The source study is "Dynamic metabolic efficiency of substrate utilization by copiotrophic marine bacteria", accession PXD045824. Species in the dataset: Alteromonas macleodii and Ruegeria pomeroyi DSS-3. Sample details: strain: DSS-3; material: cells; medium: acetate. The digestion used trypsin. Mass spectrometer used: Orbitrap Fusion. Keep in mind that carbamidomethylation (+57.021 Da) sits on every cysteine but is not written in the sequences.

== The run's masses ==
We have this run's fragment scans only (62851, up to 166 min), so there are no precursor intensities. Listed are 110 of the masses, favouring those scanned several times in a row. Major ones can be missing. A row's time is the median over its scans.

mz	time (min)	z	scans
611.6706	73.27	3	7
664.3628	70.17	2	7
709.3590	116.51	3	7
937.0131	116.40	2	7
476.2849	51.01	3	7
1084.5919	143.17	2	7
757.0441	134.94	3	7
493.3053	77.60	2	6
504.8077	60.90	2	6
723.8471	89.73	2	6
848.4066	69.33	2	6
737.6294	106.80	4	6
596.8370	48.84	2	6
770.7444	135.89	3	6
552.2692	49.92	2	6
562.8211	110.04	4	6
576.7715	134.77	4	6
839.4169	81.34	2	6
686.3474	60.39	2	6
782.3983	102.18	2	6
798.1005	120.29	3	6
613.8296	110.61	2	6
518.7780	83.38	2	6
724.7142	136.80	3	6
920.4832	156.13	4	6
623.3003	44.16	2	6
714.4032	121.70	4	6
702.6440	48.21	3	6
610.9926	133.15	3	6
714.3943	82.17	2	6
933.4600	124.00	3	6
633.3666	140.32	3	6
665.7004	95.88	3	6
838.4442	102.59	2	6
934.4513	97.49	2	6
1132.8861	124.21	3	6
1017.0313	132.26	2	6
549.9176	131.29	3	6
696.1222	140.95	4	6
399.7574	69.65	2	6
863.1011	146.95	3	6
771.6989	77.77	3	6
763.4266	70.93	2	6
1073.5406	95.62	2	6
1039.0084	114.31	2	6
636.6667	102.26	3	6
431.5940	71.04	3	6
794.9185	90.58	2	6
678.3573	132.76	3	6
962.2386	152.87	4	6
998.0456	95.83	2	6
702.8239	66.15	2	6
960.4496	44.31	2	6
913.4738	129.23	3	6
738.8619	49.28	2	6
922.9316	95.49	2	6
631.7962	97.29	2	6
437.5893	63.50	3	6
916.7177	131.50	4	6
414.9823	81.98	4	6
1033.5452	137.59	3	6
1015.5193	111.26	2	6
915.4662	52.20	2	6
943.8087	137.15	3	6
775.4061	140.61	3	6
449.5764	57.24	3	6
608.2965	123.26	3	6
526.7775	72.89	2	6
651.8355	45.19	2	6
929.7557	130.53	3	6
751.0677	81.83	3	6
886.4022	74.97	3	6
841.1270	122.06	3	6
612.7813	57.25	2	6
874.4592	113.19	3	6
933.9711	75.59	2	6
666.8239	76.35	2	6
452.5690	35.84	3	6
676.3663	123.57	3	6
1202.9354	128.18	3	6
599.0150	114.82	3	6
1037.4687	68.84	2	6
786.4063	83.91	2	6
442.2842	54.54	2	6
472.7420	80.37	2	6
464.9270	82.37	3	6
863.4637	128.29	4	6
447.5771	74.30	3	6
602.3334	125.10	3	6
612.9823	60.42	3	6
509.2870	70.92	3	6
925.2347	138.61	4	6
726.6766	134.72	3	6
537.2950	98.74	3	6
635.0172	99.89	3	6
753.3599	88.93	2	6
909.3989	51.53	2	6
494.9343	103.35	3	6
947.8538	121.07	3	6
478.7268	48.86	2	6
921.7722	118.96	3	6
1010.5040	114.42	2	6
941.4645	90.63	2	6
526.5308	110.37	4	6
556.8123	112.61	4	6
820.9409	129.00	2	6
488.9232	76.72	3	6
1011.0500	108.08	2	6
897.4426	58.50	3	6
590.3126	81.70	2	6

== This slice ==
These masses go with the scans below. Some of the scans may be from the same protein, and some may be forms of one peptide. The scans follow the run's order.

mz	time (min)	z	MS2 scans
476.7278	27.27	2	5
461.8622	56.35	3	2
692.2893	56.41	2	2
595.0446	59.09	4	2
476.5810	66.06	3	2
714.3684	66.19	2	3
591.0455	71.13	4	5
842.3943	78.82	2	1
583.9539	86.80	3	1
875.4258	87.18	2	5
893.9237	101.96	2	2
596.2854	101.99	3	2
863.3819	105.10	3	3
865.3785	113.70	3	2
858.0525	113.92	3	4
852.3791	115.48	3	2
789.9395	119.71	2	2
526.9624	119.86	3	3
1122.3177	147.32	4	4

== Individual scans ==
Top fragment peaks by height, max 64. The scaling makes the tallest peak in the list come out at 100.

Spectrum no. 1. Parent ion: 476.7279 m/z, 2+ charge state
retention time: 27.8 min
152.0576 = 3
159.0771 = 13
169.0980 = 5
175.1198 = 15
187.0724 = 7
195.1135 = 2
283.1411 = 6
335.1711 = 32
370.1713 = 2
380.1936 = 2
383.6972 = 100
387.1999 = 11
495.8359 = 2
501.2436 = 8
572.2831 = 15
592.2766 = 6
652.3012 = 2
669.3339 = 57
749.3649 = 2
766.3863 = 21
What each peak is:
m/z 175.1198: y1
m/z 387.1999: y3
m/z 501.2436: y4
m/z 572.2831: y5
m/z 669.3339: y6
m/z 335.1711: y6 2+
m/z 766.3863: y7
m/z 383.6972: y7 2+
m/z 187.0724: b2
m/z 370.1713: y3-NH3
m/z 652.3012: y6-NH3
m/z 749.3649: y7-NH3
m/z 159.0771: a2
m/z 169.0980: internal PA
m/z 195.1135: internal PP
m/z 283.1411: internal PAN
m/z 380.1936: internal PPAN
m/z 592.2766: internal PPANPD
Peptide: GEPPANPDR (confidence 0.99)

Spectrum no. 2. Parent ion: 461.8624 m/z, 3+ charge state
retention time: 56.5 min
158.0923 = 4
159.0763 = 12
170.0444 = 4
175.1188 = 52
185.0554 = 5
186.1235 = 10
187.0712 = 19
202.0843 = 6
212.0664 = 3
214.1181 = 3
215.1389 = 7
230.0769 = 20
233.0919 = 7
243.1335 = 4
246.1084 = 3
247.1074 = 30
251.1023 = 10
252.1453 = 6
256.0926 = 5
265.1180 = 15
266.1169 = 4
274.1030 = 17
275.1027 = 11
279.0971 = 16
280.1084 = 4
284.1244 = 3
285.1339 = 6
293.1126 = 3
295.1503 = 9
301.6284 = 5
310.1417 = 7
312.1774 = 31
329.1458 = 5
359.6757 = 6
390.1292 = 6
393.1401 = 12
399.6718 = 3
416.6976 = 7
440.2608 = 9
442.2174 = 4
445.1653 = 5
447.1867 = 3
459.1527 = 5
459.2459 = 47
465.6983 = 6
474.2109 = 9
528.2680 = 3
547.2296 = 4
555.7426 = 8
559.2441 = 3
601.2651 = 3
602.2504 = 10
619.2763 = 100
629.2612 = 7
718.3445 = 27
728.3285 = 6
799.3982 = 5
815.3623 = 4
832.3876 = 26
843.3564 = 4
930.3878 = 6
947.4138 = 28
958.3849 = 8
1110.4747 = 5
What each peak is:
m/z 175.1188: y1
m/z 312.1774: y2
m/z 459.2459: y3
m/z 619.2763: y4
m/z 310.1417: y4 2+
m/z 718.3445: y5
m/z 359.6757: y5 2+
m/z 832.3876: y6
m/z 416.6976: y6 2+
m/z 947.4138: y7
m/z 474.2109: y7 2+
m/z 1110.4747: y8
m/z 555.7426: y8 2+
m/z 274.1030: b3
m/z 158.0923: y1-NH3
m/z 295.1503: y2-NH3
m/z 442.2174: y3-NH3
m/z 601.2651: y4-H2O
m/z 602.2504: y4-NH3
m/z 301.6284: y4-NH3 2+
m/z 815.3623: y6-NH3
m/z 930.3878: y7-NH3
m/z 465.6983: y7-NH3 2+
m/z 547.2296: y8-NH3 2+
m/z 256.0926: b3-H2O
m/z 246.1084: a3
m/z 159.0763: internal GE-CO
m/z 186.1235: internal NV-CO
m/z 187.0712: internal GE
m/z 214.1181: internal NV
m/z 230.0769: internal DN
m/z 251.1023: internal YD-CO
m/z 265.1180: internal EY-CO
m/z 275.1027: internal EY-H2O
m/z 279.0971: internal YD
m/z 285.1339: internal FH
m/z 293.1126: internal EY
m/z 329.1458: internal DNV
m/z 393.1401: internal YDN
m/z 445.1653: internal CFH
Peptide: SGEYDNVCFHR (confidence 0.99)

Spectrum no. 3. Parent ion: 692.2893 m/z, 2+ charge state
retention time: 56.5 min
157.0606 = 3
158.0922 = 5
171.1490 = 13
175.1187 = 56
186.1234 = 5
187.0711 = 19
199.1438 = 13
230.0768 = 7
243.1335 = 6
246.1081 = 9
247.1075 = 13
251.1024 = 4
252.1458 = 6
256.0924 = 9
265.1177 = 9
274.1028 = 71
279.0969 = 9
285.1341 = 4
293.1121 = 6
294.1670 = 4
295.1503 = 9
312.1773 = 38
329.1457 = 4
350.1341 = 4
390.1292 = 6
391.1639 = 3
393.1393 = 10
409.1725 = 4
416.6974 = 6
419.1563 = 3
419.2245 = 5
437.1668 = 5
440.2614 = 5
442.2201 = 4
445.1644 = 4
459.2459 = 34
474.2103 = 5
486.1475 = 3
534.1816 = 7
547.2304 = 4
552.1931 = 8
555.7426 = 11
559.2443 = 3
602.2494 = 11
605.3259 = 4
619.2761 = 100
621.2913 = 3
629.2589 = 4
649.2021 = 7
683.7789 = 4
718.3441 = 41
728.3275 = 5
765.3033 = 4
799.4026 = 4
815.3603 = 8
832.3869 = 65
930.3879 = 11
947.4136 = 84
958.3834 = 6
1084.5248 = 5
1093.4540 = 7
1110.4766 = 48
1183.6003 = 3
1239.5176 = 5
The same neutral mass as scan 2, at another charge and at about the same time. Recurring here: scan 2's y4, y5, y6, y6 2+, y7, y7 2+, y8 and y8 2+.
What each peak is:
m/z 175.1187: y1
m/z 312.1773: y2
m/z 459.2459: y3
m/z 619.2761: y4
m/z 718.3441: y5
m/z 832.3869: y6
m/z 416.6974: y6 2+
m/z 947.4136: y7
m/z 474.2103: y7 2+
m/z 1110.4766: y8
m/z 555.7426: y8 2+
m/z 1239.5176: y9
m/z 274.1028: b3
m/z 437.1668: b4
m/z 552.1931: b5
m/z 765.3033: b7
m/z 158.0922: y1-NH3
m/z 294.1670: y2-H2O
m/z 295.1503: y2-NH3
m/z 442.2201: y3-NH3
m/z 602.2494: y4-NH3
m/z 815.3603: y6-NH3
m/z 930.3879: y7-NH3
m/z 1093.4540: y8-NH3
m/z 547.2304: y8-NH3 2+
m/z 256.0924: b3-H2O
m/z 419.1563: b4-H2O
m/z 534.1816: b5-H2O
m/z 246.1081: a3
m/z 409.1725: a4
m/z 683.7789: prec-NH3 2+
m/z 187.0711: internal GE
m/z 230.0768: internal DN
m/z 251.1024: internal YD-CO
m/z 265.1177: internal EY-CO
m/z 279.0969: internal YD
m/z 285.1341: internal FH
m/z 293.1121: internal EY
m/z 329.1457: internal DNV
m/z 350.1341: internal GEY
m/z 393.1393: internal YDN
m/z 445.1644: internal CFH
Peptide: SGEYDNVCFHR (confidence 0.99)
Probable co-eluting peptide: VVVSTYQSVSGAGK (2+, m/z 691.37): b2 199.1438, y5 419.2245, y7 605.3259, y11 1084.5248, y12 1183.6003

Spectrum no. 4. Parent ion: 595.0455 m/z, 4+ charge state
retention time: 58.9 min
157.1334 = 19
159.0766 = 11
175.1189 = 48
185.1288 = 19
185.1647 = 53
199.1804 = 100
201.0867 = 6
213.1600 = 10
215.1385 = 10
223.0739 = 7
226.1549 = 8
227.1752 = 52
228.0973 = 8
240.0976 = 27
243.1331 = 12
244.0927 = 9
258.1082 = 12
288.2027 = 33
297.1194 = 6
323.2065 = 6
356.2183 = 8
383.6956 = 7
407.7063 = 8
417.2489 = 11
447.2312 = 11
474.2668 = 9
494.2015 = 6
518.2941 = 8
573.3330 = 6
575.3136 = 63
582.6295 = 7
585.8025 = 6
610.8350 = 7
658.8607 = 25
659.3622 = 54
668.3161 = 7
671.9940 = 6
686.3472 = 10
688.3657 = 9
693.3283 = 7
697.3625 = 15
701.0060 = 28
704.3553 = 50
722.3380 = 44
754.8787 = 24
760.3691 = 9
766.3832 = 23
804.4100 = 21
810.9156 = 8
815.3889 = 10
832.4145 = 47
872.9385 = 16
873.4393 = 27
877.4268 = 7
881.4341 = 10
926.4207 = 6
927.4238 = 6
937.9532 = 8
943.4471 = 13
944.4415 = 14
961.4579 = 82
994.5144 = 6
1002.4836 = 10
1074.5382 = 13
Relative to scan 1, the neutral mass is about 1424.71 Da heavier. Shared peaks include scan 1's y1, y7 and y7 2+.
What each peak is:
m/z 175.1189: y1
m/z 766.3832: y7
m/z 383.6956: y7 2+
m/z 697.3625: y13 2+
m/z 754.8787: y14 2+
m/z 804.4100: y15 2+
m/z 872.9385: y16 2+
m/z 693.3283: y19 3+
m/z 722.3380: y20 3+
m/z 213.1600: b2
m/z 704.3553: b13-H2O 2+
m/z 185.1647: a2
m/z 873.4393: y16 2+ isotope
Peptide: VISGM[+15.9949]EHVDAITRGEPPANPDR (confidence 0.90)
Probable co-eluting peptide: LLEQEGTEIR (2+, m/z 594.32): b2 227.1752, y2 288.2027, b3 356.2183, y3 417.2489, y4 518.2941, y5 575.3136, y7 832.4145, y8 961.4579, y9 1074.5382

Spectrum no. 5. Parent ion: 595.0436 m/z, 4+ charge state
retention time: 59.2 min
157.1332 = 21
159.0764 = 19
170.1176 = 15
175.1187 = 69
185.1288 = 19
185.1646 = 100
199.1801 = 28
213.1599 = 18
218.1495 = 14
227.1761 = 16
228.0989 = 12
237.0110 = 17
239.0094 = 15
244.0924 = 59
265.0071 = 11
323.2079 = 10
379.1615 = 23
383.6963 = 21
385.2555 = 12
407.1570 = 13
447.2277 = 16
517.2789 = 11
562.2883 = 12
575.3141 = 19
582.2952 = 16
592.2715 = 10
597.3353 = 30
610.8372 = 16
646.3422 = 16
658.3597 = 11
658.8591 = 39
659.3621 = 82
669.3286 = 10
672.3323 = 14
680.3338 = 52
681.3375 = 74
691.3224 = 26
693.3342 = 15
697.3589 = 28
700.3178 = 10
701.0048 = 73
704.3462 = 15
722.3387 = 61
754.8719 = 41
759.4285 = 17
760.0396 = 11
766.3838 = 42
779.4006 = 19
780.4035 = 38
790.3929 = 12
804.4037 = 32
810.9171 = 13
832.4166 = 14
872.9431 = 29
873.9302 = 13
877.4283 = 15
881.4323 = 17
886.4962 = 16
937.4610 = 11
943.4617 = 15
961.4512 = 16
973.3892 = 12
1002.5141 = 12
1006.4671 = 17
The same precursor as scan 4 and at about the same time. The peaks in common include scan 4's y7, y7 2+, y13 2+, y14 2+, y15 2+, y16 2+, y19 3+ and y20 3+.
What each peak is:
m/z 175.1187: y1
m/z 669.3286: y6
m/z 766.3838: y7
m/z 383.6963: y7 2+
m/z 697.3589: y13 2+
m/z 754.8719: y14 2+
m/z 804.4037: y15 2+
m/z 872.9431: y16 2+
m/z 582.2952: y16 3+
m/z 937.4610: y17 2+
m/z 693.3342: y19 3+
m/z 722.3387: y20 3+
m/z 760.0396: y21 3+
m/z 213.1599: b2
m/z 877.4283: y8-H2O
m/z 704.3462: b13-H2O 2+
m/z 185.1646: a2
m/z 592.2715: internal PPANPD
Peptide: VISGM[+15.9949]EHVDAITRGEPPANPDR (confidence 0.99)

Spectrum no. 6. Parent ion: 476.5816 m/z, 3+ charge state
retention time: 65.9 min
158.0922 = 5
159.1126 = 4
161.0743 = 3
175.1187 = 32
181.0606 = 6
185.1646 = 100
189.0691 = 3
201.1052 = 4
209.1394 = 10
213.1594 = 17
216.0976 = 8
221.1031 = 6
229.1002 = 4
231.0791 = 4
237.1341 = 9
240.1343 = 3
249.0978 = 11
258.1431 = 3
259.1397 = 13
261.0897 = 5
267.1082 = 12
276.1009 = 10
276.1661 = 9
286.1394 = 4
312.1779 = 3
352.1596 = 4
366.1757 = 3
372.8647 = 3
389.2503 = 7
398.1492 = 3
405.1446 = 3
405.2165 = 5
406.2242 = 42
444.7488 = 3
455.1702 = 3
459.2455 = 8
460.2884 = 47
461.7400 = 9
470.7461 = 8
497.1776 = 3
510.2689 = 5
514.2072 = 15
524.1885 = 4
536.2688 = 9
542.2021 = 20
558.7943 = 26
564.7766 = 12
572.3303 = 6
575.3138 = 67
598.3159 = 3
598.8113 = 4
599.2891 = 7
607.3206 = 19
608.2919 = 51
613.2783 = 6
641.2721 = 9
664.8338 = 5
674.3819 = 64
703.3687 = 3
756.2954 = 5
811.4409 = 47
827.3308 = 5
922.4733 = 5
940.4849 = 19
What each peak is:
m/z 175.1187: y1
m/z 276.1661: y2
m/z 389.2503: y3
m/z 460.2884: y4
m/z 575.3138: y5
m/z 674.3819: y6
m/z 811.4409: y7
m/z 406.2242: y7 2+
m/z 940.4849: y8
m/z 470.7461: y8 2+
m/z 536.2688: y9 2+
m/z 564.7766: y10 2+
m/z 608.2919: y11 2+
m/z 664.8338: y12 2+
m/z 213.1594: b2
m/z 158.0922: y1-NH3
m/z 259.1397: y2-NH3
m/z 922.4733: y8-H2O
m/z 461.7400: y8-H2O 2+
m/z 599.2891: b6-H2O
m/z 185.1646: a2
m/z 161.0743: internal GM-CO
m/z 189.0691: internal GM
m/z 209.1394: internal HV-CO
m/z 237.1341: internal HV
m/z 240.1343: internal ISG-H2O
m/z 249.0978: internal EH-H2O
m/z 258.1431: internal ISG
m/z 261.0897: internal ME
m/z 267.1082: internal EH
m/z 276.1009: internal SGM
m/z 286.1394: internal VDA
m/z 352.1596: internal HVD
m/z 366.1757: internal EHV
m/z 398.1492: internal MEH
m/z 405.1446: internal SGME
m/z 455.1702: internal GMEH
Peptide: VISGMEHVDAITR (confidence 0.99)

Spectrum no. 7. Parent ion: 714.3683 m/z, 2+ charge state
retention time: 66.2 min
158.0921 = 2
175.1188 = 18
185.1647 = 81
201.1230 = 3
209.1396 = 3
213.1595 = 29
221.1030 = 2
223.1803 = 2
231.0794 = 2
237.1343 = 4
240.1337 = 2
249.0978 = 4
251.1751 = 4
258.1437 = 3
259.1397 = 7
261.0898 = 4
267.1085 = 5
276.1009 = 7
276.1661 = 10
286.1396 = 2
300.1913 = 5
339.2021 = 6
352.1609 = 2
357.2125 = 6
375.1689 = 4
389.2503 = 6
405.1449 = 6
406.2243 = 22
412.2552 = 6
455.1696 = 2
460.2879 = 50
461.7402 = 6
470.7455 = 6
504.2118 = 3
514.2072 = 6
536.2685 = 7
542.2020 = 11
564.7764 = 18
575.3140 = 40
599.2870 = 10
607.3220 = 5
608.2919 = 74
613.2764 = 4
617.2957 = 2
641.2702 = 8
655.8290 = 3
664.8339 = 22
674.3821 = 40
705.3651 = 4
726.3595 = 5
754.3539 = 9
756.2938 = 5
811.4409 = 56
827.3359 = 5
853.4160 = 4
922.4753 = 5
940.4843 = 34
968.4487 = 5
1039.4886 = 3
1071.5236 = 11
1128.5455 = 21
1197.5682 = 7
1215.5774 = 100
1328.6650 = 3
Same neutral mass as scan 6, in a different charge state and at about the same time. The peaks in common include scan 6's y7, y7 2+, y8, y8 2+, y9 2+, y10 2+, y11 2+ and y12 2+.
What each peak is:
m/z 175.1188: y1
m/z 276.1661: y2
m/z 389.2503: y3
m/z 460.2879: y4
m/z 575.3140: y5
m/z 674.3821: y6
m/z 811.4409: y7
m/z 406.2243: y7 2+
m/z 940.4843: y8
m/z 470.7455: y8 2+
m/z 1071.5236: y9
m/z 536.2685: y9 2+
m/z 1128.5455: y10
m/z 564.7764: y10 2+
m/z 1215.5774: y11
m/z 608.2919: y11 2+
m/z 1328.6650: y12
m/z 664.8339: y12 2+
m/z 213.1595: b2
m/z 300.1913: b3
m/z 357.2125: b4
m/z 617.2957: b6
m/z 754.3539: b7
m/z 853.4160: b8
m/z 968.4487: b9
m/z 1039.4886: b10
m/z 158.0921: y1-NH3
m/z 259.1397: y2-NH3
m/z 922.4753: y8-H2O
m/z 461.7402: y8-H2O 2+
m/z 1197.5682: y11-H2O
m/z 655.8290: y12-H2O 2+
m/z 339.2021: b4-H2O
m/z 599.2870: b6-H2O
m/z 185.1647: a2
m/z 726.3595: a7
m/z 705.3651: prec-H2O 2+
m/z 201.1230: internal IS
m/z 209.1396: internal HV-CO
m/z 237.1343: internal HV
m/z 240.1337: internal ISG-H2O
m/z 249.0978: internal EH-H2O
m/z 258.1437: internal ISG
m/z 261.0898: internal ME
m/z 267.1085: internal EH
m/z 276.1009: internal SGM
m/z 286.1396: internal VDA
m/z 352.1609: internal HVD
m/z 405.1449: internal SGME
m/z 455.1696: internal GMEH
Peptide: VISGMEHVDAITR (confidence 0.99)

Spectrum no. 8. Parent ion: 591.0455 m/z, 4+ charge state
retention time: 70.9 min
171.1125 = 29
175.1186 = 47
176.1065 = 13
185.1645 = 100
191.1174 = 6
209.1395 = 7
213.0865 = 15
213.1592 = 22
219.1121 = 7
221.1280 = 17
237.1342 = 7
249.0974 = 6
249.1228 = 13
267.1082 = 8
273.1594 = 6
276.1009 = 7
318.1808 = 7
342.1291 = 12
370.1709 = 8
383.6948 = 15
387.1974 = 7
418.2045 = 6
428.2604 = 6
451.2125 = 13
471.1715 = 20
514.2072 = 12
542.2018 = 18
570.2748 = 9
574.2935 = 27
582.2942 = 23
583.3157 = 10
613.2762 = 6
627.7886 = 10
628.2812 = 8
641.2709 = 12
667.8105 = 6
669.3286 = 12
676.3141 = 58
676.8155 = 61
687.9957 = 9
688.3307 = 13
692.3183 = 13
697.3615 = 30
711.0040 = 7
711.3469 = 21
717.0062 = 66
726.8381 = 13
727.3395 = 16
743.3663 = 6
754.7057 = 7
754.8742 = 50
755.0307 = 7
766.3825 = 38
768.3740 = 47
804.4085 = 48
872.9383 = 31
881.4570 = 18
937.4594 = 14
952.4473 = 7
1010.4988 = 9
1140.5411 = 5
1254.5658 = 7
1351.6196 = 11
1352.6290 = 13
Compared with scan 5, this peptide measures about 15.99 Da lighter. Recurring here: that scan's y7, y7 2+, y13 2+, y14 2+, y15 2+, y16 2+, y16 3+ and y17 2+. Moved by the same mass, divided by the ion's charge: scan 5's y19 3+ to 687.9957, y20 3+ to 717.0062, y21 3+ to 754.7057.
What each peak is:
m/z 175.1186: y1
m/z 387.1974: y3
m/z 669.3286: y6
m/z 766.3825: y7
m/z 383.6948: y7 2+
m/z 952.4473: y9
m/z 697.3615: y13 2+
m/z 754.8742: y14 2+
m/z 804.4085: y15 2+
m/z 872.9383: y16 2+
m/z 582.2942: y16 3+
m/z 937.4594: y17 2+
m/z 687.9957: y19 3+
m/z 717.0062: y20 3+
m/z 754.7057: y21 3+
m/z 213.1592: b2
m/z 370.1709: y3-NH3
m/z 418.2045: b8-H2O 2+
m/z 185.1645: a2
m/z 209.1395: internal HV-CO
m/z 213.0865: internal PD
m/z 237.1342: internal HV
m/z 249.0974: internal EH-H2O
m/z 267.1082: internal EH
m/z 276.1009: internal SGM
m/z 428.2604: internal ITRG
m/z 688.3307: y19 3+ isotope
Peptide: VISGMEHVDAITRGEPPANPDR (confidence 0.99)

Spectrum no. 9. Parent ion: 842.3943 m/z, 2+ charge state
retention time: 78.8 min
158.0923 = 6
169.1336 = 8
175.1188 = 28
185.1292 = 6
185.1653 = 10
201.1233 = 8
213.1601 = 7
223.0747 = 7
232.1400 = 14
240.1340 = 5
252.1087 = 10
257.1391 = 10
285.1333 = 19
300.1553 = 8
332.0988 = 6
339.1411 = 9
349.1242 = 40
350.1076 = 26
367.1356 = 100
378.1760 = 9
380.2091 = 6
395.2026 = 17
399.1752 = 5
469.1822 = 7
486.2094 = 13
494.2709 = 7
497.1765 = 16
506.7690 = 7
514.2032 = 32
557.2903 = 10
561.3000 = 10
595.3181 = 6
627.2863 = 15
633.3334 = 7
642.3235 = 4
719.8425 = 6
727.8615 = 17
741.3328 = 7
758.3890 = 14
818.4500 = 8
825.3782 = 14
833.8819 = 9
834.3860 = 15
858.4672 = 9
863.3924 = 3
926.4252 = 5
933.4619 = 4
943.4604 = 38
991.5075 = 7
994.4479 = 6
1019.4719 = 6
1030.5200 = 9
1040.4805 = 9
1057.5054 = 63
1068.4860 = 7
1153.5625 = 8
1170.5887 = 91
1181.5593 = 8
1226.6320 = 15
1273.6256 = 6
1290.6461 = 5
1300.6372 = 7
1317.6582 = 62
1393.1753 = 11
What each peak is:
m/z 175.1188: y1
m/z 232.1400: y2
m/z 395.2026: y3
m/z 494.2709: y4
m/z 595.3181: y5
m/z 758.3890: y6
m/z 943.4604: y8
m/z 1057.5054: y9
m/z 1170.5887: y10
m/z 1317.6582: y11
m/z 727.8615: y12 2+
m/z 367.1356: b3
m/z 514.2032: b4
m/z 627.2863: b5
m/z 741.3328: b6
m/z 158.0923: y1-NH3
m/z 378.1760: y3-NH3
m/z 1040.4805: y9-NH3
m/z 1153.5625: y10-NH3
m/z 1300.6372: y11-NH3
m/z 349.1242: b3-H2O
m/z 350.1076: b3-NH3
m/z 497.1765: b4-NH3
m/z 339.1411: a3
m/z 486.2094: a4
m/z 833.8819: prec-NH3 2+
m/z 201.1233: internal TV
m/z 252.1087: internal NH
m/z 257.1391: internal HF-CO
m/z 285.1333: internal HF
m/z 399.1752: internal NHF
m/z 834.3860: prec-NH3 2+ isotope
Peptide: DNHFLNGQYTVYGR (confidence 0.99)

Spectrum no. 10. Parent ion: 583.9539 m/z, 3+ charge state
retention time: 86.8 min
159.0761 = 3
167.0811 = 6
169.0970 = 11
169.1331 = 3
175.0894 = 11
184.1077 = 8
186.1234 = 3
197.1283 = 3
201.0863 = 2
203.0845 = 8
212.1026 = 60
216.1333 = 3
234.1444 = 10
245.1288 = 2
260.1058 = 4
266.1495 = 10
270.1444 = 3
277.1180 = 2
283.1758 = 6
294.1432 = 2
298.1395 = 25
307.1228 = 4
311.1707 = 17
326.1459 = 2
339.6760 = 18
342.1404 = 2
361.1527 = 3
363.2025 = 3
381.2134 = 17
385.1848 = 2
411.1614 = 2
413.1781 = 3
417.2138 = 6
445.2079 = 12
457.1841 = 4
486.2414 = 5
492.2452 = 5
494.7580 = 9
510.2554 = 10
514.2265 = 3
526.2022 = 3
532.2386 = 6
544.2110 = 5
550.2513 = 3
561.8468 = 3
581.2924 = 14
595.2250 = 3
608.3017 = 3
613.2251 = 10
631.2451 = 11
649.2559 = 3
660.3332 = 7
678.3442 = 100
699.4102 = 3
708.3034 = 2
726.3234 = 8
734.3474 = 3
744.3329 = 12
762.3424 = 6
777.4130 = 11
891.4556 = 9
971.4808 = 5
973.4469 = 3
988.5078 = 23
What each peak is:
m/z 234.1444: y2
m/z 381.2134: y3
m/z 510.2554: y4
m/z 581.2924: y5
m/z 678.3442: y6
m/z 339.6760: y6 2+
m/z 777.4130: y7
m/z 891.4556: y8
m/z 988.5078: y9
m/z 494.7580: y9 2+
m/z 203.0845: b2
m/z 260.1058: b3
m/z 361.1527: b4
m/z 649.2559: b8
m/z 762.3424: b9
m/z 973.4469: b11
m/z 216.1333: y2-H2O
m/z 363.2025: y3-H2O
m/z 492.2452: y4-H2O
m/z 660.3332: y6-H2O
m/z 971.4808: y9-NH3
m/z 486.2414: y9-NH3 2+
m/z 457.1841: b6-H2O
m/z 631.2451: b8-H2O
m/z 744.3329: b9-H2O
m/z 175.0894: a2
m/z 734.3474: a9
m/z 159.0761: internal GT
m/z 169.0970: internal PA
m/z 169.1331: internal VP-CO
m/z 184.1077: internal PN-CO
m/z 197.1283: internal VP
m/z 201.0863: internal AE
m/z 212.1026: internal PN
m/z 277.1180: internal EF
m/z 298.1395: internal PAE
m/z 311.1707: internal PNV
m/z 445.2079: internal PAEF
m/z 532.2386: internal PAEFS
m/z 608.3017: internal PNVPAE
Peptide: MAGTGGSSLPNVPAEFSK (confidence 0.99)

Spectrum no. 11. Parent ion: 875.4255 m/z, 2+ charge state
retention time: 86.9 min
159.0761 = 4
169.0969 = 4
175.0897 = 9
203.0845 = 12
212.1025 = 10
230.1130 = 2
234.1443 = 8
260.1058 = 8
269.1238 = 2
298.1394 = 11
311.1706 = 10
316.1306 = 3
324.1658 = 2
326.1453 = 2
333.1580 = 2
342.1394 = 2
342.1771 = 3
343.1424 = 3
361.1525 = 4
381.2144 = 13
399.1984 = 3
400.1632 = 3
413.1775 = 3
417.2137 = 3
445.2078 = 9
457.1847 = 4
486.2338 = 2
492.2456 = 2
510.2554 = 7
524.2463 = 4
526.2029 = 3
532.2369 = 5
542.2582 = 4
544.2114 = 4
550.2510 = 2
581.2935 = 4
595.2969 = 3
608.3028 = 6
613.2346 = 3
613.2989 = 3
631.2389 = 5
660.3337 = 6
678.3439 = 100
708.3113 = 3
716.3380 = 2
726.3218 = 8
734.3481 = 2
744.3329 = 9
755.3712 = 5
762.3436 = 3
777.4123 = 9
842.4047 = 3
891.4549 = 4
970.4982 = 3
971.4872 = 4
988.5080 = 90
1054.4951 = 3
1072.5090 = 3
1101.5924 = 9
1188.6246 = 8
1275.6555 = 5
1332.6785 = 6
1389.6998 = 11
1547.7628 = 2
Same neutral mass as scan 10, in a different charge state and at about the same time. The peaks in common include scan 10's y2, y3, y4, y5, y6, y7, y8 and y9.
What each peak is:
m/z 234.1443: y2
m/z 381.2144: y3
m/z 510.2554: y4
m/z 581.2935: y5
m/z 678.3439: y6
m/z 777.4123: y7
m/z 891.4549: y8
m/z 988.5080: y9
m/z 1101.5924: y10
m/z 1188.6246: y11
m/z 1275.6555: y12
m/z 1332.6785: y13
m/z 1389.6998: y14
m/z 1547.7628: y16
m/z 203.0845: b2
m/z 260.1058: b3
m/z 361.1525: b4
m/z 762.3436: b9
m/z 1072.5090: b12
m/z 492.2456: y4-H2O
m/z 660.3337: y6-H2O
m/z 970.4982: y9-H2O
m/z 971.4872: y9-NH3
m/z 343.1424: b4-H2O
m/z 400.1632: b5-H2O
m/z 457.1847: b6-H2O
m/z 744.3329: b9-H2O
m/z 1054.4951: b12-H2O
m/z 175.0897: a2
m/z 333.1580: a4
m/z 734.3481: a9
m/z 159.0761: internal GT
m/z 169.0969: internal PA
m/z 212.1025: internal PN
m/z 230.1130: internal AGT
m/z 298.1394: internal PAE
m/z 311.1706: internal PNV
m/z 445.2078: internal PAEF
m/z 532.2369: internal PAEFS
m/z 608.3028: internal PNVPAE
Peptide: MAGTGGSSLPNVPAEFSK (confidence 0.99)

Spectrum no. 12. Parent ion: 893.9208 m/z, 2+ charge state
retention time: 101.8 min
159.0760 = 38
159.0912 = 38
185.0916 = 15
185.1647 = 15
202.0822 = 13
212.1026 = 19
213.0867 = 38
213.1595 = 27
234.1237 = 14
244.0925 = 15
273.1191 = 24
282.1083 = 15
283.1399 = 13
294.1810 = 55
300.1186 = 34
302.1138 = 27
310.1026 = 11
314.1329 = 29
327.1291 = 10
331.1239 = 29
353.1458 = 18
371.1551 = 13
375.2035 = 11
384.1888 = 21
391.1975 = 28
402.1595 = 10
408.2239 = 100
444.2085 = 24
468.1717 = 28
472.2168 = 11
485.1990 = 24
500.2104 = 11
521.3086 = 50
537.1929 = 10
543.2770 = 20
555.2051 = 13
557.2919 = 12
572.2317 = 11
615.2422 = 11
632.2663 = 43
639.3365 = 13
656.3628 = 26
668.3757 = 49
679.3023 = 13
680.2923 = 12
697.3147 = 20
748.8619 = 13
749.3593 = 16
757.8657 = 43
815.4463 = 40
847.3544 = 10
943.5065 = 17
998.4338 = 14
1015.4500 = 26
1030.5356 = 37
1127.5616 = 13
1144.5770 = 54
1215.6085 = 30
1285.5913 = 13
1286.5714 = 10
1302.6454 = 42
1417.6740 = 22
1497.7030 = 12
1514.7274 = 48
What each peak is:
m/z 294.1810: y2
m/z 408.2239: y3
m/z 521.3086: y4
m/z 668.3757: y5
m/z 815.4463: y6
m/z 943.5065: y7
m/z 1030.5356: y8
m/z 1144.5770: y9
m/z 1215.6085: y10
m/z 1302.6454: y11
m/z 1417.6740: y12
m/z 1514.7274: y13
m/z 757.8657: y13 2+
m/z 159.0760: b2
m/z 273.1191: b3
m/z 485.1990: b5
m/z 572.2317: b6
m/z 391.1975: y3-NH3
m/z 1127.5616: y9-NH3
m/z 1497.7030: y13-NH3
m/z 748.8619: y13-H2O 2+
m/z 749.3593: y13-NH3 2+
m/z 353.1458: b4-NH3
m/z 468.1717: b5-NH3
m/z 555.2051: b6-NH3
m/z 185.0916: internal PD-CO
m/z 202.0822: internal NS
m/z 212.1026: internal NP
m/z 213.0867: internal PD
m/z 282.1083: internal PDS-H2O
m/z 283.1399: internal ANP
m/z 300.1186: internal PDS
m/z 327.1291: internal NPD
m/z 371.1551: internal PDSA
m/z 375.2035: internal FIN
Peptide: SANPDSANSQFFINFK (confidence 0.99)
Probable co-eluting peptide: VLISNEIPANTPTDWN (2+, m/z 892.44): b2 213.1595, y5 632.2663, b6 656.3628, y7 847.3544, y9 1015.4500

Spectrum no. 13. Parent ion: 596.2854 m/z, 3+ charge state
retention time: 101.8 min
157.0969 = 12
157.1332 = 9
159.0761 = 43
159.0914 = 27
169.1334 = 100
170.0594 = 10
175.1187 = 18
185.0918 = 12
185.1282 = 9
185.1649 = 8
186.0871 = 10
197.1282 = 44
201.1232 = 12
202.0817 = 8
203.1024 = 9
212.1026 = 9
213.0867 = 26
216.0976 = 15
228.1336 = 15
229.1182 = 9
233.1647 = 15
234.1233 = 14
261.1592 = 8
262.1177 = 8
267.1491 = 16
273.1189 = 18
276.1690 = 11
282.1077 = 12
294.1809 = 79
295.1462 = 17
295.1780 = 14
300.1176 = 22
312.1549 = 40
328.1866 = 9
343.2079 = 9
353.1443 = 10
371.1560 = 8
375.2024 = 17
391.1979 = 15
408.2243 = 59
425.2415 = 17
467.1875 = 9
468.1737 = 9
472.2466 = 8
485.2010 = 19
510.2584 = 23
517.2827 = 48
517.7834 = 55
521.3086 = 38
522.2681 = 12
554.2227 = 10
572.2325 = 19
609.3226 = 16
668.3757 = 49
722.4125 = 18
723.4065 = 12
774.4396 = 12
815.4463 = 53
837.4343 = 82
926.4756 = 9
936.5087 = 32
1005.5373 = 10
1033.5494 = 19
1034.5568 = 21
The same neutral mass as scan 12, at another charge and at about the same time. Shared peaks include that scan's b3, b5, b6, y2, y3, y4, y5 and y6.
What each peak is:
m/z 294.1809: y2
m/z 408.2243: y3
m/z 521.3086: y4
m/z 261.1592: y4 2+
m/z 668.3757: y5
m/z 815.4463: y6
m/z 159.0761: b2
m/z 273.1189: b3
m/z 485.2010: b5
m/z 572.2325: b6
m/z 276.1690: y2-H2O
m/z 391.1979: y3-NH3
m/z 926.4756: y7-NH3
m/z 353.1443: b4-NH3
m/z 467.1875: b5-H2O
m/z 468.1737: b5-NH3
m/z 554.2227: b6-H2O
m/z 282.1077: internal PDS-H2O
m/z 300.1176: internal PDS
m/z 371.1560: internal PDSA
m/z 375.2024: internal FIN
m/z 522.2681: internal FFIN
Peptide: SANPDSANSQFFINFK (confidence 0.99)
Probable co-eluting peptide: GVPVDLVSEFK (2+, m/z 595.32): b2 157.0969, y4 510.2584, y5 609.3226, y6 722.4125, y7 837.4343, y8 936.5087

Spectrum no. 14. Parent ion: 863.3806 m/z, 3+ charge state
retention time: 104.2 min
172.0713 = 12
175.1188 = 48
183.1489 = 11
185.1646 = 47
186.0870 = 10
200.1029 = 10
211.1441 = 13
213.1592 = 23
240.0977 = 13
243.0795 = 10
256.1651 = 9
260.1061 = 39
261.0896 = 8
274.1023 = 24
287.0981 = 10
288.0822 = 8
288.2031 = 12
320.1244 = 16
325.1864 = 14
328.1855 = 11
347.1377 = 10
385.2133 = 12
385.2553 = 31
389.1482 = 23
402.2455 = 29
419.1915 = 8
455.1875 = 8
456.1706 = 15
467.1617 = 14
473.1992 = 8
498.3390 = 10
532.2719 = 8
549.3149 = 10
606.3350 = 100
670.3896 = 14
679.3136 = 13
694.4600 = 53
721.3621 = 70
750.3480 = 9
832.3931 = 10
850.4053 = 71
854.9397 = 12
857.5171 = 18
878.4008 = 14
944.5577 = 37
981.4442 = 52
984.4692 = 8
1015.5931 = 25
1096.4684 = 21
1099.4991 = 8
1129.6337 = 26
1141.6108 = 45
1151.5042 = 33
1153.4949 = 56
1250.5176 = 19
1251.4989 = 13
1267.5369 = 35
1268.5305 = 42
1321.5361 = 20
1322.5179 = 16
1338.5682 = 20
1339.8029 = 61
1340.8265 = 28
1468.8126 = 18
What each peak is:
m/z 175.1188: y1
m/z 288.2031: y2
m/z 402.2455: y3
m/z 549.3149: y4
m/z 606.3350: y5
m/z 721.3621: y6
m/z 850.4053: y7
m/z 981.4442: y8
m/z 1096.4684: y9
m/z 1153.4949: y10
m/z 1267.5369: y11
m/z 1338.5682: y12
m/z 213.1592: b2
m/z 328.1855: b3
m/z 532.2719: b5
m/z 679.3136: b6
m/z 750.3480: b7
m/z 878.4008: b8
m/z 1151.5042: b11
m/z 832.3931: y7-H2O
m/z 1250.5176: y11-NH3
m/z 1321.5361: y12-NH3
m/z 185.1646: a2
m/z 172.0713: internal NG
m/z 186.0870: internal AN
m/z 200.1029: internal AQ
m/z 243.0795: internal ME-H2O
m/z 261.0896: internal ME
m/z 274.1023: internal TGD
m/z 287.0981: internal NGD
m/z 320.1244: internal DGF
m/z 347.1377: internal M[+15.9949]AQ
m/z 467.1617: internal DGFM[+15.9949]
m/z 1268.5305: y11 isotope
Peptide: VIDGFM[+15.9949]AQTGDVANGDMEDGFNIR (confidence 0.99)

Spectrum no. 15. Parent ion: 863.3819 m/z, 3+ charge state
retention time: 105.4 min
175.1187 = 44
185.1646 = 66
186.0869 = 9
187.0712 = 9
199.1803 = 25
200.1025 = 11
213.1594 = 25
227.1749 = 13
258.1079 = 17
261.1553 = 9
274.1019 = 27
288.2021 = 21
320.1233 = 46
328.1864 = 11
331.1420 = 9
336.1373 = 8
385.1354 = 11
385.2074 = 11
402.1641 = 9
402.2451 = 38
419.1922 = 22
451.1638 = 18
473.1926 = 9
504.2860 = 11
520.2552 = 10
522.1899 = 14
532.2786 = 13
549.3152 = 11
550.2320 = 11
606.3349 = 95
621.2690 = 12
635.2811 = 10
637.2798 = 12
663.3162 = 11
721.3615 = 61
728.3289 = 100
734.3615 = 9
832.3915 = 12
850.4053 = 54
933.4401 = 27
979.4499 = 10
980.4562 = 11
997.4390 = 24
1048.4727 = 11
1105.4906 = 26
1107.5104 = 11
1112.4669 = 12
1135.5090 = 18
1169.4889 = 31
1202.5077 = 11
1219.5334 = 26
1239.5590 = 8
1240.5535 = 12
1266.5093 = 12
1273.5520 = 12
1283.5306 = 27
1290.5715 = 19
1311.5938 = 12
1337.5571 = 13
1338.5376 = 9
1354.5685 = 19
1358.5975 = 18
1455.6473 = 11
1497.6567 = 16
The same precursor as scan 14. A modification may sit on another residue here, which would move the fragments between the two sites. The peaks in common include that scan's b5, y1, y2, y3, y4, y5, y6 and y7.
What each peak is:
m/z 175.1187: y1
m/z 288.2021: y2
m/z 402.2451: y3
m/z 549.3152: y4
m/z 606.3349: y5
m/z 721.3615: y6
m/z 850.4053: y7
m/z 997.4390: y8
m/z 1112.4669: y9
m/z 1169.4889: y10
m/z 1283.5306: y11
m/z 1354.5685: y12
m/z 213.1594: b2
m/z 328.1864: b3
m/z 385.2074: b4
m/z 532.2786: b5
m/z 663.3162: b6
m/z 1135.5090: b11
m/z 832.3915: y7-H2O
m/z 933.4401: y8-CH4SO
m/z 1048.4727: y9-CH4SO
m/z 1105.4906: y10-CH4SO
m/z 1219.5334: y11-CH4SO
m/z 1266.5093: y11-NH3
m/z 1290.5715: y12-CH4SO
m/z 185.1646: a2
m/z 1107.5104: a11
m/z 186.0869: internal AN
m/z 200.1025: internal AQ
m/z 274.1019: internal TGD
m/z 320.1233: internal DGF
m/z 331.1420: internal MAQ
m/z 336.1373: internal GFM
m/z 402.1641: internal QTGD
m/z 451.1638: internal DGFM
Peptide: VIDGFMAQTGDVANGDM[+15.9949]EDGFNIR (confidence 0.99)

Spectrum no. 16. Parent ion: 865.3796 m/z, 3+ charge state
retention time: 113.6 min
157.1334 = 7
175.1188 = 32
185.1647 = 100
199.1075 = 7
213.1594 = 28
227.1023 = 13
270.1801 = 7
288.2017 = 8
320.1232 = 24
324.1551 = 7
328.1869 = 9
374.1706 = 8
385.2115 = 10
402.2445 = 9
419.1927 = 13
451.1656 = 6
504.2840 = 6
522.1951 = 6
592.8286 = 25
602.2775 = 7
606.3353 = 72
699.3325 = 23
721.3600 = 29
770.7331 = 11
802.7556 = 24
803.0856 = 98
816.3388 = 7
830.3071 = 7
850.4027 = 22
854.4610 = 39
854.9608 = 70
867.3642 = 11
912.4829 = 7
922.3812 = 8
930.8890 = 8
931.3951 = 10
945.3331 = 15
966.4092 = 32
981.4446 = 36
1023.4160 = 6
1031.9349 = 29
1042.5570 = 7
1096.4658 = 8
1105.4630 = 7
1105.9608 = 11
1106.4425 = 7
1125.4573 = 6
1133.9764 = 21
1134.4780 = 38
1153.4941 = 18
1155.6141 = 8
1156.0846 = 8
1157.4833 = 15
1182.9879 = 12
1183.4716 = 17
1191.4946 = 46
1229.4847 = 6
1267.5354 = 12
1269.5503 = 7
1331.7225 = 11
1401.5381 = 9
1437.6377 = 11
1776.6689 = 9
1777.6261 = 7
Relative to scan 15, this peptide measures about 5.99 Da heavier. Recurring here: that scan's b3, b4, y1, y2, y3, y5, y6 and y7.
What each peak is:
m/z 175.1188: y1
m/z 288.2017: y2
m/z 402.2445: y3
m/z 606.3353: y5
m/z 721.3600: y6
m/z 850.4027: y7
m/z 981.4446: y8
m/z 1096.4658: y9
m/z 1153.4941: y10
m/z 1267.5354: y11
m/z 1437.6377: y13
m/z 816.3388: y15 2+
m/z 930.8890: y17 2+
m/z 966.4092: y18 2+
m/z 1031.9349: y19 2+
m/z 1105.4630: y20 2+
m/z 1133.9764: y21 2+
m/z 1191.4946: y22 2+
m/z 213.1594: b2
m/z 328.1869: b3
m/z 385.2115: b4
m/z 1157.4833: b11
m/z 922.3812: y17-NH3 2+
m/z 1023.4160: y19-NH3 2+
m/z 1125.4573: y21-NH3 2+
m/z 1182.9879: y22-NH3 2+
m/z 185.1647: a2
m/z 320.1232: internal DGF
m/z 451.1656: internal DGFM
m/z 931.3951: y17 2+ isotope
m/z 1105.9608: y20 2+ isotope
m/z 1134.4780: y21 2+ isotope
Peptide: VIDGFMAQTGDVANGDMEDGFNIR with a sodium ion in place of a proton (+21.982 Da); the site is not settled (confidence 0.90)

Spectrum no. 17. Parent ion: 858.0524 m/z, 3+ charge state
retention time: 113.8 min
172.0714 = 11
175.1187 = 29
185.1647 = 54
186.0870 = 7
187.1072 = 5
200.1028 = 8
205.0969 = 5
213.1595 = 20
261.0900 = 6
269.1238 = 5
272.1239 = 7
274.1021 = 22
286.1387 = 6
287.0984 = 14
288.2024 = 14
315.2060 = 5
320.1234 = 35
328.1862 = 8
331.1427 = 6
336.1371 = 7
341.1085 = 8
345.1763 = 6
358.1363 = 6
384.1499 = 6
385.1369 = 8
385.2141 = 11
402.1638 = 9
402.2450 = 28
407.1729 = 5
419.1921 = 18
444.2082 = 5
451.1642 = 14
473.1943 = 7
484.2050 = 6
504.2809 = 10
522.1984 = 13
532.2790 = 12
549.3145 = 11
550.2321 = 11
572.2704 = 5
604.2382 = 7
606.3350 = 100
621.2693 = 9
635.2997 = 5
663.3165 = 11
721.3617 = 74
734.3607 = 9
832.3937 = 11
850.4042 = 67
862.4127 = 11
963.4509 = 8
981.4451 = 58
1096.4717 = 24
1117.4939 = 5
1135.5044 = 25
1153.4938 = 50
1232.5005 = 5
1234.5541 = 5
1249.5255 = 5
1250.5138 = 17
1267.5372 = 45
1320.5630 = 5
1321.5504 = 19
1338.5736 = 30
Relative to scan 14, the neutral mass is about 15.98 Da lighter. Shared peaks include scan 14's y5, y6, y7, y8, y9, y10, y11 and y12. Shifted by that mass: that scan's b6 to 663.3165, b8 to 862.4127, b11 to 1135.5044.
What each peak is:
m/z 175.1187: y1
m/z 288.2024: y2
m/z 402.2450: y3
m/z 549.3145: y4
m/z 606.3350: y5
m/z 721.3617: y6
m/z 850.4042: y7
m/z 981.4451: y8
m/z 1096.4717: y9
m/z 1153.4938: y10
m/z 1267.5372: y11
m/z 1338.5736: y12
m/z 213.1595: b2
m/z 328.1862: b3
m/z 532.2790: b5
m/z 663.3165: b6
m/z 862.4127: b8
m/z 963.4509: b9
m/z 1135.5044: b11
m/z 832.3937: y7-H2O
m/z 1249.5255: y11-H2O
m/z 1250.5138: y11-NH3
m/z 1320.5630: y12-H2O
m/z 1321.5504: y12-NH3
m/z 1117.4939: b11-H2O
m/z 185.1647: a2
m/z 504.2809: a5
m/z 172.0714: internal NG
m/z 186.0870: internal AN
m/z 200.1028: internal AQ
m/z 205.0969: internal GF
m/z 261.0900: internal ME
m/z 272.1239: internal GDV
m/z 274.1021: internal TGD
m/z 286.1387: internal IDG
m/z 287.0984: internal NGD
m/z 320.1234: internal DGF
m/z 331.1427: internal MAQ
m/z 336.1371: internal GFM
m/z 358.1363: internal ANGD
m/z 402.1638: internal QTGD
m/z 407.1729: internal GFMA
m/z 451.1642: internal DGFM
Peptide: VIDGFMAQTGDVANGDMEDGFNIR (confidence 0.99)

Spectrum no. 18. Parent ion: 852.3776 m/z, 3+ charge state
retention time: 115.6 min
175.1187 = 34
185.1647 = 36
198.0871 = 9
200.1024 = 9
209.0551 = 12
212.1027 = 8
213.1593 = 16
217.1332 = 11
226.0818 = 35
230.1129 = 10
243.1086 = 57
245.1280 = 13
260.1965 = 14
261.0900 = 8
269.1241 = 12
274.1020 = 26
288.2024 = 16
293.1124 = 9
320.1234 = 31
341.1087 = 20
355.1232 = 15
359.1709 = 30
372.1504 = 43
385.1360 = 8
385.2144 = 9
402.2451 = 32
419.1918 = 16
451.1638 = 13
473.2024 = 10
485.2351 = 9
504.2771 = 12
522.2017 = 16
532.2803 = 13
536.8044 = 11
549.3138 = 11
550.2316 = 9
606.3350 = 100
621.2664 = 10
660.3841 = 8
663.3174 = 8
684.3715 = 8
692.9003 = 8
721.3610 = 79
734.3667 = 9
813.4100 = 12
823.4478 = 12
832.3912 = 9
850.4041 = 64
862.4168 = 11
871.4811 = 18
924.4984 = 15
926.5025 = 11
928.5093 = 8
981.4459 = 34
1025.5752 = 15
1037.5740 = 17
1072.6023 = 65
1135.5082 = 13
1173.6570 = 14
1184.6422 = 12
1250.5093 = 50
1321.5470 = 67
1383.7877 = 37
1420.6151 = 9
Compared with scan 17, the neutral mass is about 17.02 Da lighter. The peaks in common include that scan's y1, y2, y3, y4, y5, y6, y7 and y8. Moved by the same mass: scan 17's y11 to 1250.5093, y12 to 1321.5470.
What each peak is:
m/z 175.1187: y1
m/z 288.2024: y2
m/z 402.2451: y3
m/z 549.3138: y4
m/z 606.3350: y5
m/z 721.3610: y6
m/z 850.4041: y7
m/z 981.4459: y8
m/z 1250.5093: y11
m/z 1321.5470: y12
m/z 1420.6151: y13
m/z 213.1593: b2
m/z 532.2803: b5
m/z 663.3174: b6
m/z 862.4168: b8
m/z 1135.5082: b11
m/z 832.3912: y7-H2O
m/z 185.1647: a2
m/z 200.1024: internal AQ
m/z 212.1027: internal QT-H2O
m/z 226.0818: internal AN[-17.0265]G
m/z 230.1129: internal QT
m/z 261.0900: internal ME
m/z 274.1020: internal TGD
m/z 320.1234: internal DGF
m/z 341.1087: internal AN[-17.0265]GD
m/z 451.1638: internal DGFM
Peptide: VIDGFMAQTGDVAN[-17.0265]GDMEDGFNIR (confidence 0.70)

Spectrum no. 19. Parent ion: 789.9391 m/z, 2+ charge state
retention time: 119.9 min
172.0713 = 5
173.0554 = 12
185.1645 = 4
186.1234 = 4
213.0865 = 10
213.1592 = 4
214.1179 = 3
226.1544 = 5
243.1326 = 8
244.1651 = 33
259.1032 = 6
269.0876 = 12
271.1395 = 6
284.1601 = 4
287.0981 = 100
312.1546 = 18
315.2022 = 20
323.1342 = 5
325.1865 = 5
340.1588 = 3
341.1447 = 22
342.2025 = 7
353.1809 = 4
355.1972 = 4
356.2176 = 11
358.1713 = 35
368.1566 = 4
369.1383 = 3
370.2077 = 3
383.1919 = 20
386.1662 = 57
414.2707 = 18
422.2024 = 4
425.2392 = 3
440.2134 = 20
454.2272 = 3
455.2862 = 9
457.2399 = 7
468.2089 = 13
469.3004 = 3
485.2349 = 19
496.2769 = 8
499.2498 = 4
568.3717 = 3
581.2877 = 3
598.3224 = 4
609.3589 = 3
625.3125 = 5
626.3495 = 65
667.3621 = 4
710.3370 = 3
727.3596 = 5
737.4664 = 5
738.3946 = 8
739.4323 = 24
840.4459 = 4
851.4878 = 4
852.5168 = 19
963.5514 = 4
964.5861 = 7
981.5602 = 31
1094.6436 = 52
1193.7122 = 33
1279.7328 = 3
What each peak is:
m/z 244.1651: y2
m/z 315.2022: y3
m/z 414.2707: y4
m/z 626.3495: y6
m/z 739.4323: y7
m/z 852.5168: y8
m/z 981.5602: y9
m/z 1094.6436: y10
m/z 1193.7122: y11
m/z 173.0554: b2
m/z 287.0981: b3
m/z 386.1662: b4
m/z 485.2349: b5
m/z 598.3224: b6
m/z 727.3596: b7
m/z 840.4459: b8
m/z 226.1544: y2-H2O
m/z 963.5514: y9-H2O
m/z 269.0876: b3-H2O
m/z 368.1566: b4-H2O
m/z 369.1383: b4-NH3
m/z 468.2089: b5-NH3
m/z 581.2877: b6-NH3
m/z 710.3370: b7-NH3
m/z 259.1032: a3
m/z 358.1713: a4
m/z 457.2399: a5
m/z 172.0713: internal GN
m/z 185.1645: internal VI-CO
m/z 186.1234: internal NV-CO
m/z 213.0865: internal PD
m/z 213.1592: internal VI
m/z 214.1179: internal NV
m/z 243.1326: internal IE
m/z 271.1395: internal GNV
m/z 312.1546: internal PDV
m/z 342.2025: internal VIE
m/z 356.2176: internal IEL
m/z 370.2077: internal GNVV
m/z 383.1919: internal PDVA
m/z 425.2392: internal LPDV
m/z 455.2862: internal VIEL
m/z 469.3004: internal IELL
Peptide: DGNVVIELLPDVAPK (confidence 0.99)

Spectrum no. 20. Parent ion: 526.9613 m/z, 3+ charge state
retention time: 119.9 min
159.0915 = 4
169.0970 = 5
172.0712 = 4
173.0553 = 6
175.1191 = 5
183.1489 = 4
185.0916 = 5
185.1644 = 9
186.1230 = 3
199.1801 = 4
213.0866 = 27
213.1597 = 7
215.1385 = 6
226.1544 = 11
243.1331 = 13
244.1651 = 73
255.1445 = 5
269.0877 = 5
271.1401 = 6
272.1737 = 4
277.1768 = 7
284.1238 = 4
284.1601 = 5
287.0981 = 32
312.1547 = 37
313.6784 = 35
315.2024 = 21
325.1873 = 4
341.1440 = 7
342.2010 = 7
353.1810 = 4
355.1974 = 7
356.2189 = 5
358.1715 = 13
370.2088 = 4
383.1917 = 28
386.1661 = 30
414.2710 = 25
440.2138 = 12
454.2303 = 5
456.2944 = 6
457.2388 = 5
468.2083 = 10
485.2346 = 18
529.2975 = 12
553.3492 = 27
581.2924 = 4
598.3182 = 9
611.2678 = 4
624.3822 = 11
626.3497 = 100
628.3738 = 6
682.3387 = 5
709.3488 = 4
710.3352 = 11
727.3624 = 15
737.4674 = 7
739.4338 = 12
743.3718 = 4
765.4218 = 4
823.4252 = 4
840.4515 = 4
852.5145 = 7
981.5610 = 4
The same neutral mass as scan 19, at another charge and at about the same time. Shared peaks include scan 19's b8, y2, y3, y4, y6, y7, y8 and y9.
What each peak is:
m/z 244.1651: y2
m/z 315.2024: y3
m/z 414.2710: y4
m/z 529.2975: y5
m/z 626.3497: y6
m/z 313.6784: y6 2+
m/z 739.4338: y7
m/z 852.5145: y8
m/z 981.5610: y9
m/z 173.0553: b2
m/z 287.0981: b3
m/z 386.1661: b4
m/z 485.2346: b5
m/z 598.3182: b6
m/z 727.3624: b7
m/z 840.4515: b8
m/z 226.1544: y2-H2O
m/z 269.0877: b3-H2O
m/z 468.2083: b5-NH3
m/z 581.2924: b6-NH3
m/z 709.3488: b7-H2O
m/z 710.3352: b7-NH3
m/z 823.4252: b8-NH3
m/z 358.1715: a4
m/z 457.2388: a5
m/z 169.0970: internal AP
m/z 172.0712: internal GN
m/z 185.0916: internal PD-CO
m/z 185.1644: internal VI-CO
m/z 213.0866: internal PD
m/z 213.1597: internal VI
m/z 215.1385: internal IE-CO
m/z 243.1331: internal IE
m/z 271.1401: internal GNV
m/z 312.1547: internal PDV
m/z 342.2010: internal VIE
m/z 356.2189: internal IEL
m/z 370.2088: internal GNVV
m/z 383.1917: internal PDVA
Peptide: DGNVVIELLPDVAPK (confidence 0.99)

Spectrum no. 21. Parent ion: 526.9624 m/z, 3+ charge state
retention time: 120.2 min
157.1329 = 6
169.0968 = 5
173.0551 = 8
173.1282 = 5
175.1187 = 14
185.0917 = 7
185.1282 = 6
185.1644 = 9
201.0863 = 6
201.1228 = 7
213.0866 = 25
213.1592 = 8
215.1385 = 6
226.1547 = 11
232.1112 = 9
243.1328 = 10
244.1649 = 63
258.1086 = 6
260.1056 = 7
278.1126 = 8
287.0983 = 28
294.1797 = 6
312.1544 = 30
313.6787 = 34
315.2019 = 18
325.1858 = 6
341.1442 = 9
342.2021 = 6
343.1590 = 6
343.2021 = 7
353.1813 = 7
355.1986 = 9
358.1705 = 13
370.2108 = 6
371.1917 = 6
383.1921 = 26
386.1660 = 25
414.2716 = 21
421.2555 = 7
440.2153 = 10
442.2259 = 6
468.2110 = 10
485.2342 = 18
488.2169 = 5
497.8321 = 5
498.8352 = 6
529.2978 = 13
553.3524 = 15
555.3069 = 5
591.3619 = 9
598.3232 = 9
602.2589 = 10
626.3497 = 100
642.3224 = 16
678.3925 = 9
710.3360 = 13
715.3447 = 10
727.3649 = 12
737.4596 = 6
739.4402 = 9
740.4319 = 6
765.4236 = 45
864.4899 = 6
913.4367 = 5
Same neutral mass as scan 19, at another charge and at about the same time. The peaks in common include that scan's b5, b6, b7, y2, y3, y4, y6 and y7.
What each peak is:
m/z 244.1649: y2
m/z 315.2019: y3
m/z 414.2716: y4
m/z 529.2978: y5
m/z 626.3497: y6
m/z 313.6787: y6 2+
m/z 739.4402: y7
m/z 173.0551: b2
m/z 287.0983: b3
m/z 386.1660: b4
m/z 485.2342: b5
m/z 598.3232: b6
m/z 727.3649: b7
m/z 226.1547: y2-H2O
m/z 468.2110: b5-NH3
m/z 710.3360: b7-NH3
m/z 358.1705: a4
m/z 169.0968: internal AP
m/z 185.0917: internal PD-CO
m/z 185.1644: internal VI-CO
m/z 213.0866: internal PD
m/z 213.1592: internal VI
m/z 215.1385: internal IE-CO
m/z 243.1328: internal IE
m/z 312.1544: internal PDV
m/z 342.2021: internal VIE
m/z 370.2108: internal GNVV
m/z 383.1921: internal PDVA
Peptide: DGNVVIELLPDVAPK (confidence 0.99)

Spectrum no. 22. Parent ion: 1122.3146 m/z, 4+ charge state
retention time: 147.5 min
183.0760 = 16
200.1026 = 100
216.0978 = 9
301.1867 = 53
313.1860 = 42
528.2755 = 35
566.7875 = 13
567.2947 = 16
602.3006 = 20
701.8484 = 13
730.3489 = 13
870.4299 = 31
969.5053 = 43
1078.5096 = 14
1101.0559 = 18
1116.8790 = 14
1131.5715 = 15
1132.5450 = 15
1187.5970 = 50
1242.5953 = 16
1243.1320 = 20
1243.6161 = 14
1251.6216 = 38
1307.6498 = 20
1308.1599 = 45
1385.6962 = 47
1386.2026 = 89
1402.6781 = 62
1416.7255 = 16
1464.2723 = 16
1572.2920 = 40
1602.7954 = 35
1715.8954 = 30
What each peak is: no ion series assigned
Peptide: unknown

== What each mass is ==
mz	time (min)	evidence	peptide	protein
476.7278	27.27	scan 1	GEPPANPDR	Peptidyl-prolyl cis-trans isomerase (Q5LR95)
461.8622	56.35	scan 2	SGEYDNVCFHR	Peptidyl-prolyl cis-trans isomerase (Q5LR95)
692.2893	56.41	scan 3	SGEYDNVCFHR	Peptidyl-prolyl cis-trans isomerase (Q5LR95)
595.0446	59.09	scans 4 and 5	VISGM[+15.9949]EHVDAITRGEPPANPDR	Peptidyl-prolyl cis-trans isomerase (Q5LR95)
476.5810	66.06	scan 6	VISGMEHVDAITR	Peptidyl-prolyl cis-trans isomerase (Q5LR95)
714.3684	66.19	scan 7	VISGMEHVDAITR	Peptidyl-prolyl cis-trans isomerase (Q5LR95)
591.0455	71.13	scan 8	VISGMEHVDAITRGEPPANPDR	Peptidyl-prolyl cis-trans isomerase (Q5LR95)
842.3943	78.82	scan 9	DNHFLNGQYTVYGR	Peptidyl-prolyl cis-trans isomerase (Q5LR95)
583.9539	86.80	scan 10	MAGTGGSSLPNVPAEFSK	Peptidyl-prolyl cis-trans isomerase (Q5LR95)
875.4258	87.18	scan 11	MAGTGGSSLPNVPAEFSK	Peptidyl-prolyl cis-trans isomerase (Q5LR95)
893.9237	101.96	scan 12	SANPDSANSQFFINFK	Peptidyl-prolyl cis-trans isomerase (Q5LR95)
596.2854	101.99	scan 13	SANPDSANSQFFINFK	Peptidyl-prolyl cis-trans isomerase (Q5LR95)
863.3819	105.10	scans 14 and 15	VIDGFM[+15.9949]AQTGDVANGDMEDGFNIR	Peptidyl-prolyl cis-trans isomerase (Q5LR95)
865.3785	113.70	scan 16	VIDGFMAQTGDVANGDMEDGFNIR and a sodium ion in place of a proton (+21.982 Da), position not fixed by the fragments	Peptidyl-prolyl cis-trans isomerase (Q5LR95)
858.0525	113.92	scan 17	VIDGFMAQTGDVANGDMEDGFNIR	Peptidyl-prolyl cis-trans isomerase (Q5LR95)
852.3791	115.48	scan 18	VIDGFMAQTGDVAN[-17.0265]GDMEDGFNIR (uncertain)	Peptidyl-prolyl cis-trans isomerase (Q5LR95), if the peptide is right
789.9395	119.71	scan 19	DGNVVIELLPDVAPK	Peptidyl-prolyl cis-trans isomerase (Q5LR95)
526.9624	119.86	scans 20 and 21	DGNVVIELLPDVAPK	Peptidyl-prolyl cis-trans isomerase (Q5LR95)
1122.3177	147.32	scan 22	unknown	-

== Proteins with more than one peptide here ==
- Scans 1, 2, 3, 4, 5, 6, 7, 8, 9, 10, 11, 12, 13, 14, 15, 16, 17, 19, 20 and 21: 9 peptides of Peptidyl-prolyl cis-trans isomerase (SPO2234, Q5LR95). These scans cover residues 17-31, 42-94 and 107-158 of its 168 residues. Scan 18 may belong here too.